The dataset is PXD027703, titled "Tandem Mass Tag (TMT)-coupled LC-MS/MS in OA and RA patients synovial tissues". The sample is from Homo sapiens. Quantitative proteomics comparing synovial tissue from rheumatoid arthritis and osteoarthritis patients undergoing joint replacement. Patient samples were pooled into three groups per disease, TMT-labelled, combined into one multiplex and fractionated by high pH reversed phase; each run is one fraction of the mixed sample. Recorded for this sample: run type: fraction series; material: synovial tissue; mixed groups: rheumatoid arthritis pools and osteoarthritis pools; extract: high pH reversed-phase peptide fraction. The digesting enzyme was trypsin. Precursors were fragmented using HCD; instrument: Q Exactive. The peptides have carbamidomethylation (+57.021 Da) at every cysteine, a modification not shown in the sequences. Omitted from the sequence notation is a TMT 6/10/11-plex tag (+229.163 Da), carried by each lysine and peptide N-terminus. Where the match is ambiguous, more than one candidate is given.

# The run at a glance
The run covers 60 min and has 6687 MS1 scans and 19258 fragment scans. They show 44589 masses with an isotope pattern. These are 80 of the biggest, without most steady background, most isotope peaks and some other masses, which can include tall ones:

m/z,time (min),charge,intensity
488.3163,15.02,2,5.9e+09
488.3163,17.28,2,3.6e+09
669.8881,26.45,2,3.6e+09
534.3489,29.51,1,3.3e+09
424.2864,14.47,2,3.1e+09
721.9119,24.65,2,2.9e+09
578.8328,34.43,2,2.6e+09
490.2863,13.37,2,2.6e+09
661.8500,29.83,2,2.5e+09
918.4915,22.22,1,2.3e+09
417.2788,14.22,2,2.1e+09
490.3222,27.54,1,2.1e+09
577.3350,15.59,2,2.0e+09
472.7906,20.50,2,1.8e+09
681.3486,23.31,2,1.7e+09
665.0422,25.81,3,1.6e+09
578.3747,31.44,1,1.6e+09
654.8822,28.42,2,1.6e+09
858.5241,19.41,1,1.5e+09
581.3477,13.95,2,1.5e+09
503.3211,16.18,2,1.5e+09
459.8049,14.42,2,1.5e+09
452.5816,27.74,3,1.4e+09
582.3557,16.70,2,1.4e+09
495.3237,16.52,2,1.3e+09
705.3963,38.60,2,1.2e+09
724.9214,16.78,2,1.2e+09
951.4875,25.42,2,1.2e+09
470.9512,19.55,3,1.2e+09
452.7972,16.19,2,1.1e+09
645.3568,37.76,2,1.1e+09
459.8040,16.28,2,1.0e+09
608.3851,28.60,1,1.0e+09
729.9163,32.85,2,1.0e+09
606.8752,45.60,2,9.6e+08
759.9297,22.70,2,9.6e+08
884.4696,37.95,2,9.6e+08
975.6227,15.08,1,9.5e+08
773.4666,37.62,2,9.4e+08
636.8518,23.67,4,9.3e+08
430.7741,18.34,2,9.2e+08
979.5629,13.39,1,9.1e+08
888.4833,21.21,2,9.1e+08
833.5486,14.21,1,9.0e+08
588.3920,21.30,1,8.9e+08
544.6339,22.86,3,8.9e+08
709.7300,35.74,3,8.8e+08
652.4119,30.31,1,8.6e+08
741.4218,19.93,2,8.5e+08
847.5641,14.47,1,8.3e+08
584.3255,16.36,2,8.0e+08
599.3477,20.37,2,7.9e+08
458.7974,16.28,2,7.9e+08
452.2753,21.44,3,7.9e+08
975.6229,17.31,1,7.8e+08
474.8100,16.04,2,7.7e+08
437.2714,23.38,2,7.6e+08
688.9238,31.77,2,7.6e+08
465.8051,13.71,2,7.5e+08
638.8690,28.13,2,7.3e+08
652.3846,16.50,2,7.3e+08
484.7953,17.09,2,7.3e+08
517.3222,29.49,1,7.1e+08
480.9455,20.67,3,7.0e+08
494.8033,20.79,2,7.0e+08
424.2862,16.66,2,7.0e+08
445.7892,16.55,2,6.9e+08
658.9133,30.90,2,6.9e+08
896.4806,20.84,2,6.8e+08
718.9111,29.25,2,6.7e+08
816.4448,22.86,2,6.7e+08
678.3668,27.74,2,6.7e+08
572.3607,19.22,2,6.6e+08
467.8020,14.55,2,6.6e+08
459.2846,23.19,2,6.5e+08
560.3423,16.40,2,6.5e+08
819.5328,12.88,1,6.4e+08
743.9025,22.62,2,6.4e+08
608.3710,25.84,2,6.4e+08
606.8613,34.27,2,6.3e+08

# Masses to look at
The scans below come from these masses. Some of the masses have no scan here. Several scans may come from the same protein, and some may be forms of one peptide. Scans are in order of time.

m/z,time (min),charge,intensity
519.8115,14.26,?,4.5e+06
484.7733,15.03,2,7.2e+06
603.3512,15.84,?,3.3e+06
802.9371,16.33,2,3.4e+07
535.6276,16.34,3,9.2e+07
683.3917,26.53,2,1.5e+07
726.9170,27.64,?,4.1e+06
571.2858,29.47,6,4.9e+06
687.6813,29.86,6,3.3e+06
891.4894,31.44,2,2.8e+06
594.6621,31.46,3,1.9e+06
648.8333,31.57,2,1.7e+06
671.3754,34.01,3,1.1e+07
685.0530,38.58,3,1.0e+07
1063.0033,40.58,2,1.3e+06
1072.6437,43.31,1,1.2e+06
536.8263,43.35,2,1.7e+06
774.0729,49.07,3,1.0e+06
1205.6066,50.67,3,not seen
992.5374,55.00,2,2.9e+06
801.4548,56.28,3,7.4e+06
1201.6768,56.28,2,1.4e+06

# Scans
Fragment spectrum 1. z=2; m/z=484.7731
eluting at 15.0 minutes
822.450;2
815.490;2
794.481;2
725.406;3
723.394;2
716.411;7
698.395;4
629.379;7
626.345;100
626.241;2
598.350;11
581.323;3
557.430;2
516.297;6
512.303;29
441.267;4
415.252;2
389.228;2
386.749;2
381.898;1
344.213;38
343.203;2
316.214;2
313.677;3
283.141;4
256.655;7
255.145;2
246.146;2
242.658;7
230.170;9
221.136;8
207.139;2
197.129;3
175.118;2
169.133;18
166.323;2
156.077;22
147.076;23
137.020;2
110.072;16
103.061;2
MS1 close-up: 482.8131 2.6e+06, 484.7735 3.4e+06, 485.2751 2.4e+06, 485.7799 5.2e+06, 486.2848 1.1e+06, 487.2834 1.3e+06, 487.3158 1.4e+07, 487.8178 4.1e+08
Peak labels: 147.076 y1 +Q, 246.146 y2 +V, 343.203 y3 +P, 344.213 b1 +N, 441.267 b2 +P, 512.303 b3 +A, 626.345 b4 +N, 723.394 b5 +P, 316.214 a1, 598.350 a4, 169.133 internal PV-CO, 197.129 internal PV, 283.141 internal PAN, 230.170 cleaved tag
Best hit: NPANPVQ (0.99)

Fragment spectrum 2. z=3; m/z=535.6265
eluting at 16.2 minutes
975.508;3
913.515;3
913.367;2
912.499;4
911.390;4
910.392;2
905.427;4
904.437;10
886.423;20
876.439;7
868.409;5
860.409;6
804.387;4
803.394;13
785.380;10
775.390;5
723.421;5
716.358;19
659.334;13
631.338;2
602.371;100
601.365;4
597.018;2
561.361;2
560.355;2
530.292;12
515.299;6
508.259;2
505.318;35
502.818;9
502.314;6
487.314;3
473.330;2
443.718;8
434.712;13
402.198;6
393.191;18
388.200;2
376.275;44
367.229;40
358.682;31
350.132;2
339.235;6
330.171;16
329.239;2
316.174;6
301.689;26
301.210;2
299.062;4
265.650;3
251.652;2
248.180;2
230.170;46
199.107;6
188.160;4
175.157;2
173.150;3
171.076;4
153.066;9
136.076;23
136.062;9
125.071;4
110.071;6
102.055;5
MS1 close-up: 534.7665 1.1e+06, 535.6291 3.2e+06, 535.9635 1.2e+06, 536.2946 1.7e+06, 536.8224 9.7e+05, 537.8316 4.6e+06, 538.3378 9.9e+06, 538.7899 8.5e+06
Peak labels: 376.275 y1 +K, 505.318 y2 +E, 602.371 y3 +P, 301.689 y3++, 367.229 b1 +H, 530.292 b2 +Y, 265.650 b2++, 659.334 b3 +E, 330.171 b3++, 716.358 b4 +G, 358.682 b4++, 803.394 b5 +S, 402.198 b5++, 904.437 b6 +T, 785.380 b5-H2O, 393.191 b5-H2O++, 886.423 b6-H2O, 443.718 b6-H2O++, 339.235 a1, 631.338 a3, 775.390 a5, 876.439 a6, 350.132 internal YEG, 102.055 imm. E, 110.071 imm. H, 136.076 imm. Y, 230.170 cleaved tag
Best hit: HYEGSTVPEK (0.99)

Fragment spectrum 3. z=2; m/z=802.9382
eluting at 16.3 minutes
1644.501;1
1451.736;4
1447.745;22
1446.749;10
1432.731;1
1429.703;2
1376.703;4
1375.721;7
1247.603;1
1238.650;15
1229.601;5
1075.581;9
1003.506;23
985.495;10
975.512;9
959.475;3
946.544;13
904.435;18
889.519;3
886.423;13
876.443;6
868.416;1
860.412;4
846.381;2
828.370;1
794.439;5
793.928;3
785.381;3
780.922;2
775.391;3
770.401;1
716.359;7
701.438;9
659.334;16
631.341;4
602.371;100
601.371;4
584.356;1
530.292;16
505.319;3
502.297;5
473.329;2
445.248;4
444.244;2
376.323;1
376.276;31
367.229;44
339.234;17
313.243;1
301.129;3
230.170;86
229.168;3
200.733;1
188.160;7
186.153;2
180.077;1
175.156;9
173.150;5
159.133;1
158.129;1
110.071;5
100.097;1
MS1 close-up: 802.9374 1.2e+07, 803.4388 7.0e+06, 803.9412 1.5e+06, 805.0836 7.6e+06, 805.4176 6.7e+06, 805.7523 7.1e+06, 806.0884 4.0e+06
Same neutral mass as scan 2, in a different charge state and at about the same time. Recurring here: that scan's b1, b2, b3, b4, b6, y1, y2 and y3.
Peak labels: 376.276 y1 +K, 505.319 y2 +E, 602.371 y3 +P, 701.438 y4 +V, 889.519 y6 +ST, 946.544 y7 +G, 1075.581 y8 +E, 1238.650 y9 +Y, 367.229 b1 +H, 530.292 b2 +Y, 659.334 b3 +E, 716.359 b4 +G, 904.435 b6 +ST, 1003.506 b7 +V, 1229.601 b9 +PE, 584.356 y3-H2O, 785.381 b5-H2O, 886.423 b6-H2O, 985.495 b7-H2O, 339.234 a1, 502.297 a2, 631.341 a3, 876.443 a6, 975.512 a7, 793.928 precursor-H2O++, 110.071 imm. H, 230.170 cleaved tag
Best hit: HYEGSTVPEK (0.99)

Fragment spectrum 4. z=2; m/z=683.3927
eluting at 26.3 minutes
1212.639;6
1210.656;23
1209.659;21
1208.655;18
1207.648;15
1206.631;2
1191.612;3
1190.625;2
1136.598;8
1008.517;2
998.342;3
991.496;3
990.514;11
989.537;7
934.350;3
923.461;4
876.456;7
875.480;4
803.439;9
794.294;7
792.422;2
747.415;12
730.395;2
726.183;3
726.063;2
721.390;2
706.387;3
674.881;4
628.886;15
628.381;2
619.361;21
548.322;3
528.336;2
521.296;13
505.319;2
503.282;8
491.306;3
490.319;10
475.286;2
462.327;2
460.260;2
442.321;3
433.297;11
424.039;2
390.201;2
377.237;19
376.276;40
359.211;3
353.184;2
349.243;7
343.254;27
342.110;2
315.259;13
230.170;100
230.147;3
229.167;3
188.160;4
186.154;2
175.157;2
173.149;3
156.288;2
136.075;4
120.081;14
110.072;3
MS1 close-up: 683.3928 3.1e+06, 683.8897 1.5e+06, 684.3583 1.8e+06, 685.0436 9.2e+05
Peak labels: 376.276 y1 +K, 505.319 y2 +E, 747.415 y4 +NQ, 876.456 y5 +E, 989.537 y6 +I, 377.237 b1 +F, 490.319 b2 +I, 619.361 b3 +E, 730.395 y4-NH3, 349.243 a1, 462.327 a2, 674.881 precursor-NH3++, 120.081 imm. F, 230.170 cleaved tag
Best hit: FIENQEK (0.90)

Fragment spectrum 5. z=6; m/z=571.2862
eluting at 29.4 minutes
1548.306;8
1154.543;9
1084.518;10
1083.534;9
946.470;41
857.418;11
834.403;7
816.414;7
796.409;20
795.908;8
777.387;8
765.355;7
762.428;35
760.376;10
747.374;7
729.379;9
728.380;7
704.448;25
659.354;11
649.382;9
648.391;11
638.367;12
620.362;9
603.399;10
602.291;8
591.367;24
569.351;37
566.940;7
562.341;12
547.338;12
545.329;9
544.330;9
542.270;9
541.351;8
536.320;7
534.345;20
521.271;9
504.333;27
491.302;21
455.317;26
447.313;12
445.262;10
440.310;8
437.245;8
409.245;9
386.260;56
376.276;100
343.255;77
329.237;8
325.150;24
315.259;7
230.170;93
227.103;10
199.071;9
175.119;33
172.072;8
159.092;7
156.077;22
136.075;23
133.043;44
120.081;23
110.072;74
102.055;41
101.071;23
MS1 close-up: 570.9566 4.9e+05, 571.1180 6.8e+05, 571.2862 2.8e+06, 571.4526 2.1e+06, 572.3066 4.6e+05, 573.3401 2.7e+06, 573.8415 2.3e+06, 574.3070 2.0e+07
Peak labels: 175.119 y1 +R, 946.470 y8, 1083.534 y9 +H, 542.270 y9++, 747.374 y13++, 795.908 y14++ +P, 343.255 b1 +L, 440.310 b2 +P, 569.351 b3 +E, 729.379 b4 +C, 315.259 a1, 541.351 a3, 102.055 imm. E, 110.072 imm. H, 133.043 imm. C(cam), 136.075 imm. Y, 230.170 cleaved tag, 796.409 y14++ isotope
Best hit: LPECEADDGCPKPPEIAHGYVEHSVR isolated at M+2 (0.90)

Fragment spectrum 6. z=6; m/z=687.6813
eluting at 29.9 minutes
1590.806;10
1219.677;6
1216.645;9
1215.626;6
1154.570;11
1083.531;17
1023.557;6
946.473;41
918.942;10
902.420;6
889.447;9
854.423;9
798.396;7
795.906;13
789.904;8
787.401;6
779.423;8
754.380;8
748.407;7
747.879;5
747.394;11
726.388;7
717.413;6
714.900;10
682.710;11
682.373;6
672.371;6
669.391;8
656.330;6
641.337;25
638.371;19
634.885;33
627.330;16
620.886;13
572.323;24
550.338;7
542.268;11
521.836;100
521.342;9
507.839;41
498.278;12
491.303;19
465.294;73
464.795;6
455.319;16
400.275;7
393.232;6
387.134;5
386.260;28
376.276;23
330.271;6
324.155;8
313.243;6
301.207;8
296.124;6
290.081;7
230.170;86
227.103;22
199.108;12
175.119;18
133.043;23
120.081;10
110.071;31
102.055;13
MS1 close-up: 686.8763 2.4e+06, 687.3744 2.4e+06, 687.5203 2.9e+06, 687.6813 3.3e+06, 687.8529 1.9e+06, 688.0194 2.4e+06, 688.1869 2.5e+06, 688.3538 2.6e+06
Peak labels: 175.119 y1 +R, 498.278 y4 +HSV, 726.388 y6 +VE, 889.447 y7 +Y, 946.473 y8 +G, 1083.531 y9 +H, 542.268 y9++, 1154.570 y10 +A, 1590.806 y14, 795.906 y14++, 682.373 y16+++ +PK, 301.207 b1 +A, 400.275 b2 +V, 572.323 b4 +GD, 465.294 b5++ +K, 521.836 b6++ +L, 634.885 b8++ +PE, 714.900 b9++ +C, 779.423 b10++ +E, 199.108 internal PE-CO, 227.103 internal PE, 290.081 internal EC, 324.155 internal PPE, 387.134 internal PEC, 455.319 internal PK, 672.371 internal GCPK, 102.055 imm. E, 110.071 imm. H, 133.043 imm. C(cam), 230.170 cleaved tag, 682.710 y16+++ isotope
Best hit: AVGDKLPECEADDGCPKPPEIAHGYVEHSVR isolated at M+1 (0.90)

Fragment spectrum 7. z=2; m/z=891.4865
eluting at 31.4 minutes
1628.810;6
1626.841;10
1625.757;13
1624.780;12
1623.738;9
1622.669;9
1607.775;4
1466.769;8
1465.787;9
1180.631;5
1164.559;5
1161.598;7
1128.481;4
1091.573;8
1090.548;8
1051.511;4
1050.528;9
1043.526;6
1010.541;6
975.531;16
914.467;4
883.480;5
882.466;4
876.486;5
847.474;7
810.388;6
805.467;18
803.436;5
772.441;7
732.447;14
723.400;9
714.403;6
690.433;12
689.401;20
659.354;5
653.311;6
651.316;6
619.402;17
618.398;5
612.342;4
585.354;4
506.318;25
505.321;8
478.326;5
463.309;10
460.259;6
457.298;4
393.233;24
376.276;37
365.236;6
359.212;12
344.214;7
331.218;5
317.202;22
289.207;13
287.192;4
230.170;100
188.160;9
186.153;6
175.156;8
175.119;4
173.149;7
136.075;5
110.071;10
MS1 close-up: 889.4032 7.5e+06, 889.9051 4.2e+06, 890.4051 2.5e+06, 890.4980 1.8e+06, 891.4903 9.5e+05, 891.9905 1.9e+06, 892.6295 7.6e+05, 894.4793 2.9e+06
Peak labels: 376.276 y1 +K, 505.321 y2 +E, 618.398 y3 +L, 732.447 y4 +N, 847.474 y5 +D, 1010.541 y6 +Y, 1180.631 y8 +GL, 1465.787 y11 +PST, 317.202 b1 +S, 659.354 b5, 772.441 b6 +L, 1050.528 b8 +YD, 1164.559 b9 +N, 289.207 a1, 882.466 precursor-H2O++, 136.075 imm. Y, 230.170 cleaved tag
Best hit: SPSTGLYDNLEK (0.99)

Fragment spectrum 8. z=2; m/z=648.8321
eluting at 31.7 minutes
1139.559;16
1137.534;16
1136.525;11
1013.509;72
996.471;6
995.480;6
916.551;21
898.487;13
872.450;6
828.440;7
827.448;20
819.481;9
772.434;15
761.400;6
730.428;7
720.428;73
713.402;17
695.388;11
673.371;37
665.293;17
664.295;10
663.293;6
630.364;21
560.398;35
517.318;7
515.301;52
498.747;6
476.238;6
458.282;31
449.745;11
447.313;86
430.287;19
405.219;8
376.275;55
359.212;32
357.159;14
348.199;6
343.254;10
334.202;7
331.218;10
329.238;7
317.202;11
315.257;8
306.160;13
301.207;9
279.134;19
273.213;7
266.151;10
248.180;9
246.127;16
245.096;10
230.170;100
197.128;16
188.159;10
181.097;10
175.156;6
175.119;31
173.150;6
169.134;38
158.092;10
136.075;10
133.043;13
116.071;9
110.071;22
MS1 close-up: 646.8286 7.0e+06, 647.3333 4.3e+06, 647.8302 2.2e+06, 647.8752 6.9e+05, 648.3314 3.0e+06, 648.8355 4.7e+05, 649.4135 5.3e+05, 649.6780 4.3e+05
Peak labels: -
Best hit: no reliable match

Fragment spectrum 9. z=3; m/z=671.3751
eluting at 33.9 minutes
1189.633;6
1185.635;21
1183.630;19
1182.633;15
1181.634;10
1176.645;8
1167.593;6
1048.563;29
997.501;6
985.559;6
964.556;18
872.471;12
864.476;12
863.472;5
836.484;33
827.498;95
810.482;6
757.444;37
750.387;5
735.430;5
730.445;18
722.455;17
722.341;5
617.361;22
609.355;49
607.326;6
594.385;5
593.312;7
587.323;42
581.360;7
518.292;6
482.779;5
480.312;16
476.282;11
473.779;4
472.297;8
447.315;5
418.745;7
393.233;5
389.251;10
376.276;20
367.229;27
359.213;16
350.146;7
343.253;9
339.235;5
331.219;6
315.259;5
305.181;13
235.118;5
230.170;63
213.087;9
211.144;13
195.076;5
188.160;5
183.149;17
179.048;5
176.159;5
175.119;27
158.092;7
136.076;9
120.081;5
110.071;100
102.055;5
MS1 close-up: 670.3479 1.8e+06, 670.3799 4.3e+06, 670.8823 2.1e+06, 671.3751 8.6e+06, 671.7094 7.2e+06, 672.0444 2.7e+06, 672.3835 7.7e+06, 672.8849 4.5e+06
Peak labels: 175.119 y1 +R, 389.251 y3 +TL, 518.292 y4 +E, 617.361 y5 +V, 730.445 y6 +I, 827.498 y7 +P, 964.556 y8 +H, 482.779 y8++, 1176.645 y10 +PD, 367.229 b1 +H, 480.312 b2 +L, 609.355 b3 +E, 305.181 b3++, 836.484 b5 +IN, 418.745 b5++, 1048.563 b7 +PD, 593.312 b8++ +H, 158.092 y1-NH3, 473.779 y8-H2O++, 339.235 a1, 581.360 a3, 183.149 internal PI-CO, 211.144 internal PI, 213.087 internal PD, 235.118 internal HP, 350.146 internal PDH, 102.055 imm. E, 110.071 imm. H, 230.170 cleaved tag
Best hit: HLEINPDHPIVETLR (0.99)

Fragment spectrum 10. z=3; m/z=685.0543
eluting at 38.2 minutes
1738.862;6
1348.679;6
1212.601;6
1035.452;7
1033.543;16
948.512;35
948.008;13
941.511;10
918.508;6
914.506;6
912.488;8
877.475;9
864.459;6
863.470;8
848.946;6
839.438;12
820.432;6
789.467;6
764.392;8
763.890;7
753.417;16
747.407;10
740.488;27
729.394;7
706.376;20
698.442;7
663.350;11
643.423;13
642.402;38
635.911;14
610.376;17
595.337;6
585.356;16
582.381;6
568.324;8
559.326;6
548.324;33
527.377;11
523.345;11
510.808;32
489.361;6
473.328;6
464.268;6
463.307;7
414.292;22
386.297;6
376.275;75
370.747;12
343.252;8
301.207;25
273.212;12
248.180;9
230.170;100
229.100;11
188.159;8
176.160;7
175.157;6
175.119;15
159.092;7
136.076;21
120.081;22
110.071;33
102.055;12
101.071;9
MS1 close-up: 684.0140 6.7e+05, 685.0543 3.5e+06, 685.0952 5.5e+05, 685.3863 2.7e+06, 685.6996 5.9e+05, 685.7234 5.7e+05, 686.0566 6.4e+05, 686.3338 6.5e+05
Peak labels: 376.275 y1 +K, 548.324 y3 +GD, 663.350 y4 +D, 510.808 y5++ +K, 568.324 y6++ +D, 706.376 y8++ +FE, 763.890 y9++ +D, 820.432 y10++ +L, 301.207 b1 +A, 414.292 b2 +L, 527.377 b3 +L, 642.402 b4 +D, 789.467 b5 +F, 918.508 b6 +E, 1033.543 b7 +D, 753.417 b9++ +KD, 839.438 b11++ +GD, 273.212 a1, 386.297 a2, 102.055 imm. E, 120.081 imm. F, 230.170 cleaved tag, 764.392 y9++ isotope
Best hit: ALLDFEDKDGDK (0.99)

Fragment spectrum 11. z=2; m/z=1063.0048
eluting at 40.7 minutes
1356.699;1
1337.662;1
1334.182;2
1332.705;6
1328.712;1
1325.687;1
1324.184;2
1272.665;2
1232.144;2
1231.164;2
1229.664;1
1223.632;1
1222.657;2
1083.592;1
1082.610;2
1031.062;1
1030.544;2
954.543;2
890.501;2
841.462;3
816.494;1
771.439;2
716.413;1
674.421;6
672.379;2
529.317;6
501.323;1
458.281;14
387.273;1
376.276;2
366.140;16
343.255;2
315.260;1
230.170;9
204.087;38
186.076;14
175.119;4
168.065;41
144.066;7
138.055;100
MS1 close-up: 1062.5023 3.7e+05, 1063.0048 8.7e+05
Peak labels: -
Best hit: unknown

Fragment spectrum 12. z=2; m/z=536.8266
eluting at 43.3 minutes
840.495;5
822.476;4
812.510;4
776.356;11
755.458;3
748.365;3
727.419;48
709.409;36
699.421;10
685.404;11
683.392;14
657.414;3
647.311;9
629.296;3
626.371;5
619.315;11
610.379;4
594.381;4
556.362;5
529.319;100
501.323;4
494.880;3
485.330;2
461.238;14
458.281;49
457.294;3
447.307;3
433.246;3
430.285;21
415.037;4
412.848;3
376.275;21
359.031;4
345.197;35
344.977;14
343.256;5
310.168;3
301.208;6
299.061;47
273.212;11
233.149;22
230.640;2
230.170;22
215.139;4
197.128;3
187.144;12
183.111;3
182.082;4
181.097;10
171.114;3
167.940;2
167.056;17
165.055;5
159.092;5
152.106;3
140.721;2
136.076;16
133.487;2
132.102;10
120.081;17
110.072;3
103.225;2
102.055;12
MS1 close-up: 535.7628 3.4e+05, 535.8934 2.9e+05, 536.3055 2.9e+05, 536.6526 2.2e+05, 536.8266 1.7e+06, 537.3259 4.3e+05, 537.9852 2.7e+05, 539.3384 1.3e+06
Peak labels: 132.102 y1 +L, 233.149 y2 +T, 345.197 b1 +D, 458.281 b2 +I, 529.319 b3 +A, 626.371 b4 +P, 727.419 b5 +T, 840.495 b6 +L, 215.139 y2-H2O, 709.409 b5-H2O, 430.285 a2, 501.323 a3, 699.421 a5, 812.510 a6, 230.170 cleaved tag
Best hit: DIAPTLTL (0.99)

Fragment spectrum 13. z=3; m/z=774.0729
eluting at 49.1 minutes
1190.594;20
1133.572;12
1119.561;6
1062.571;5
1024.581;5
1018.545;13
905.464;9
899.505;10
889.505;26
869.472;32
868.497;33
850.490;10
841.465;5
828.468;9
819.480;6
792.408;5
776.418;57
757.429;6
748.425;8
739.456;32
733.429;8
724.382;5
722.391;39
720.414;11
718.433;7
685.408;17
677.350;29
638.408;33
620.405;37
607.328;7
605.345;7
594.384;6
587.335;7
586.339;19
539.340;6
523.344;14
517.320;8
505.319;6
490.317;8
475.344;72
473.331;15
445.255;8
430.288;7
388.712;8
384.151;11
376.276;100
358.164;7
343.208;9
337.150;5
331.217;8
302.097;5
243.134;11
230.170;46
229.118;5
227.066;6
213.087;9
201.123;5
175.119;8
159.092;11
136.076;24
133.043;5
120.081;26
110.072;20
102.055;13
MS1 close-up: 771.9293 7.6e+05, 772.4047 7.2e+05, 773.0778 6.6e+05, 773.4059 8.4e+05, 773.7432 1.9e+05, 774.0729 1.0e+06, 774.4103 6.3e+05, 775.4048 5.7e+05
Peak labels: 539.340 y2 +KY, 638.408 y3 +V, 331.217 b1 +T, 430.288 b2 +V, 517.320 b3 +S, 677.350 b4 +C, 776.418 b5 +V, 889.505 b6 +L, 1018.545 b7 +E, 1133.572 b8 +D, 1190.594 b9 +G, 748.425 a5, 302.097 internal EDG, 102.055 imm. E, 133.043 imm. C(cam), 136.076 imm. Y, 230.170 cleaved tag
Best hit: TVSCVLEDGVETYVKY (0.98)

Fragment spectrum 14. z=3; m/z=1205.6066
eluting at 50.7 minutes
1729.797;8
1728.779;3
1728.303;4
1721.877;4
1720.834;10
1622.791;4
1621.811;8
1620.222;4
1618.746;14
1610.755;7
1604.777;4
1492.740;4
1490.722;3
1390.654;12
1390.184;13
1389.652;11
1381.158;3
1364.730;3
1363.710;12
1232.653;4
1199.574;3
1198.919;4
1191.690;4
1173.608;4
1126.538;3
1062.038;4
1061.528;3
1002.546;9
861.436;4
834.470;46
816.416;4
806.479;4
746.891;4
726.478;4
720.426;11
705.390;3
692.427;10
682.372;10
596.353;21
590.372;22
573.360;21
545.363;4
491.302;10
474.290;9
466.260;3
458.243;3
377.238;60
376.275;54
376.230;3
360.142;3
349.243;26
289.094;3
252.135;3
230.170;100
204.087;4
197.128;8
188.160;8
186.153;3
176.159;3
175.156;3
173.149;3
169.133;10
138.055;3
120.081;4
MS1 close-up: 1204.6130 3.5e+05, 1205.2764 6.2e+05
Peak labels: -
Best hit: no confident match

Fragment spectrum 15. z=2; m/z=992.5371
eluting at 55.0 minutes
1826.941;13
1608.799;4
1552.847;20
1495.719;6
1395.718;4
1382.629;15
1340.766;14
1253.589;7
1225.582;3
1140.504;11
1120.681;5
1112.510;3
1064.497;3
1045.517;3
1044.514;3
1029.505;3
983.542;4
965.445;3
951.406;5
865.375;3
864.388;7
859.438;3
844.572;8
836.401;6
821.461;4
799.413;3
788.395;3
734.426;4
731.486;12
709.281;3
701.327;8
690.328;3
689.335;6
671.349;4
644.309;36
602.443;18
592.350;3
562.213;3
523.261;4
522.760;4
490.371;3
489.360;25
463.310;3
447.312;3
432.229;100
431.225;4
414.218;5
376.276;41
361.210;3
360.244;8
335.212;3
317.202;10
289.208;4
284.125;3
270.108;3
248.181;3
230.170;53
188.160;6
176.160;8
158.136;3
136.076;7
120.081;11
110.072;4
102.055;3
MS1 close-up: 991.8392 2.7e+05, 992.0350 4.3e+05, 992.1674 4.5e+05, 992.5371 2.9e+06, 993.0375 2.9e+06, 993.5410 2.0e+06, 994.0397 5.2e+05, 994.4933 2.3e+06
Peak labels: 376.276 y1 +K, 489.360 y2 +L, 602.443 y3 +I, 731.486 y4 +E, 844.572 y5 +L, 1120.681 y7 +EF, 1340.766 y9 +GY, 1552.847 y11 +PD, 317.202 b1 +S, 432.229 b2 +D, 644.309 b4 +PD, 701.327 b5 +G, 864.388 b6 +Y, 1140.504 b8 +EF, 1253.589 b9 +L, 1382.629 b10 +E, 1495.719 b11 +I, 1608.799 b12 +L, 414.218 b2-H2O, 289.208 a1, 836.401 a6, 1112.510 a8, 270.108 internal PDG, 562.213 internal PDGYE, 709.281 internal PDGYEF, 102.055 imm. E, 120.081 imm. F, 136.076 imm. Y, 230.170 cleaved tag
Best hit: SDPDGYEFLEILK (0.99)

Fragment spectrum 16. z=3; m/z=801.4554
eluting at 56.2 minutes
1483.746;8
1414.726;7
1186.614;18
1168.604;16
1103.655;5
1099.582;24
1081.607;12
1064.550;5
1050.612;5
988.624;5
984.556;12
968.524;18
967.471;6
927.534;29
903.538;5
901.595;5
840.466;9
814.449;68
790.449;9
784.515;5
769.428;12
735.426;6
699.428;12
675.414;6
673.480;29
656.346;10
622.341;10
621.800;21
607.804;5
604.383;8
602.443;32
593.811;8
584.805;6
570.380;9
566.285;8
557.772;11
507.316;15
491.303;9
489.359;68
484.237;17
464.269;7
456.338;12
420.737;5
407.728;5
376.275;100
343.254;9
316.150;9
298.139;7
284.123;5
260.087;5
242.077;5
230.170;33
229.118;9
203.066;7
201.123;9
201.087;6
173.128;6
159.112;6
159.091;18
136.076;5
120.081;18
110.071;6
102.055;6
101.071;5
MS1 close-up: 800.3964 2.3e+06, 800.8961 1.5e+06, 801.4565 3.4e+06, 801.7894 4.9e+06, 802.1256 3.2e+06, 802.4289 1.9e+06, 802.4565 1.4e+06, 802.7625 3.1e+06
Peak labels: 376.275 y1 +K, 489.359 y2 +L, 602.443 y3 +L, 673.480 y4 +A, 901.595 y6 +VE, 988.624 y7 +S, 1103.655 y8 +D, 343.254 b1 +L, 456.338 b2 +L, 570.380 b3 +N, 699.428 b4 +E, 814.449 b5 +D, 927.534 b6 +L, 984.556 b7 +G, 1099.582 b8 +D, 1186.614 b9 +S, 1414.726 b11 +LD, 784.515 y5-H2O, 1168.604 b9-H2O, 1483.746 b12-H2O, 173.128 internal SL-CO, 201.087 internal EA, 201.123 internal SL, 203.066 internal DS, 229.118 internal DL, 242.077 internal GDS-H2O, 260.087 internal GDS, 298.139 internal DSL-H2O, 316.150 internal DSL, 102.055 imm. E, 230.170 cleaved tag
Best hit: LLNEDLGDSLDSVEALLK (0.99)

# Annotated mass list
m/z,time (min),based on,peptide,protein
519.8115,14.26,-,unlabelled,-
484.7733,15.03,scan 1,NPANPVQ,HP (or a close relative)
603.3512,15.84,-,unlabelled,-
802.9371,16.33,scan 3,HYEGSTVPEK,HP
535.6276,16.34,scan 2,HYEGSTVPEK,HP
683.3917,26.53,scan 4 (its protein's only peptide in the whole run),FIENQEK,BRD10 (rests on one peptide)
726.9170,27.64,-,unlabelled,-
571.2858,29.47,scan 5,LPECEADDGCPKPPEIAHGYVEHSVR isolated at M+2,HP
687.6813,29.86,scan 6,AVGDKLPECEADDGCPKPPEIAHGYVEHSVR isolated at M+1,HP
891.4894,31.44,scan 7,SPSTGLYDNLEK,SIRT2
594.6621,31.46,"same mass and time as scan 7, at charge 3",SPSTGLYDNLEK,SIRT2
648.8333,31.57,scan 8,unlabelled,-
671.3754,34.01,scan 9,HLEINPDHPIVETLR,HSP90AB1
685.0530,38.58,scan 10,ALLDFEDKDGDK,MVP
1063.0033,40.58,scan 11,unlabelled,-
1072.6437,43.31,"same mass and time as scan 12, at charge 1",DIAPTLTL,HP (or a close relative)
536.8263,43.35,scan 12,DIAPTLTL,HP (or a close relative)
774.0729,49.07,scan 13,TVSCVLEDGVETYVKY,EMILIN1
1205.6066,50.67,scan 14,unlabelled,-
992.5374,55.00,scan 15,SDPDGYEFLEILK,CASQ2
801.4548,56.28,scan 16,LLNEDLGDSLDSVEALLK,SPTAN1
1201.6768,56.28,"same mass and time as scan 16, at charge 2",LLNEDLGDSLDSVEALLK,SPTAN1

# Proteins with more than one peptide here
- Scans 1, 2, 3, 5, 6 and 12: 5 peptides of Haptoglobin (HP, P00738). These scans cover residues 78-108, 154-160, 216-223 and 312-321 of its 406 residues. 2 of the peptides could also come from a close relative.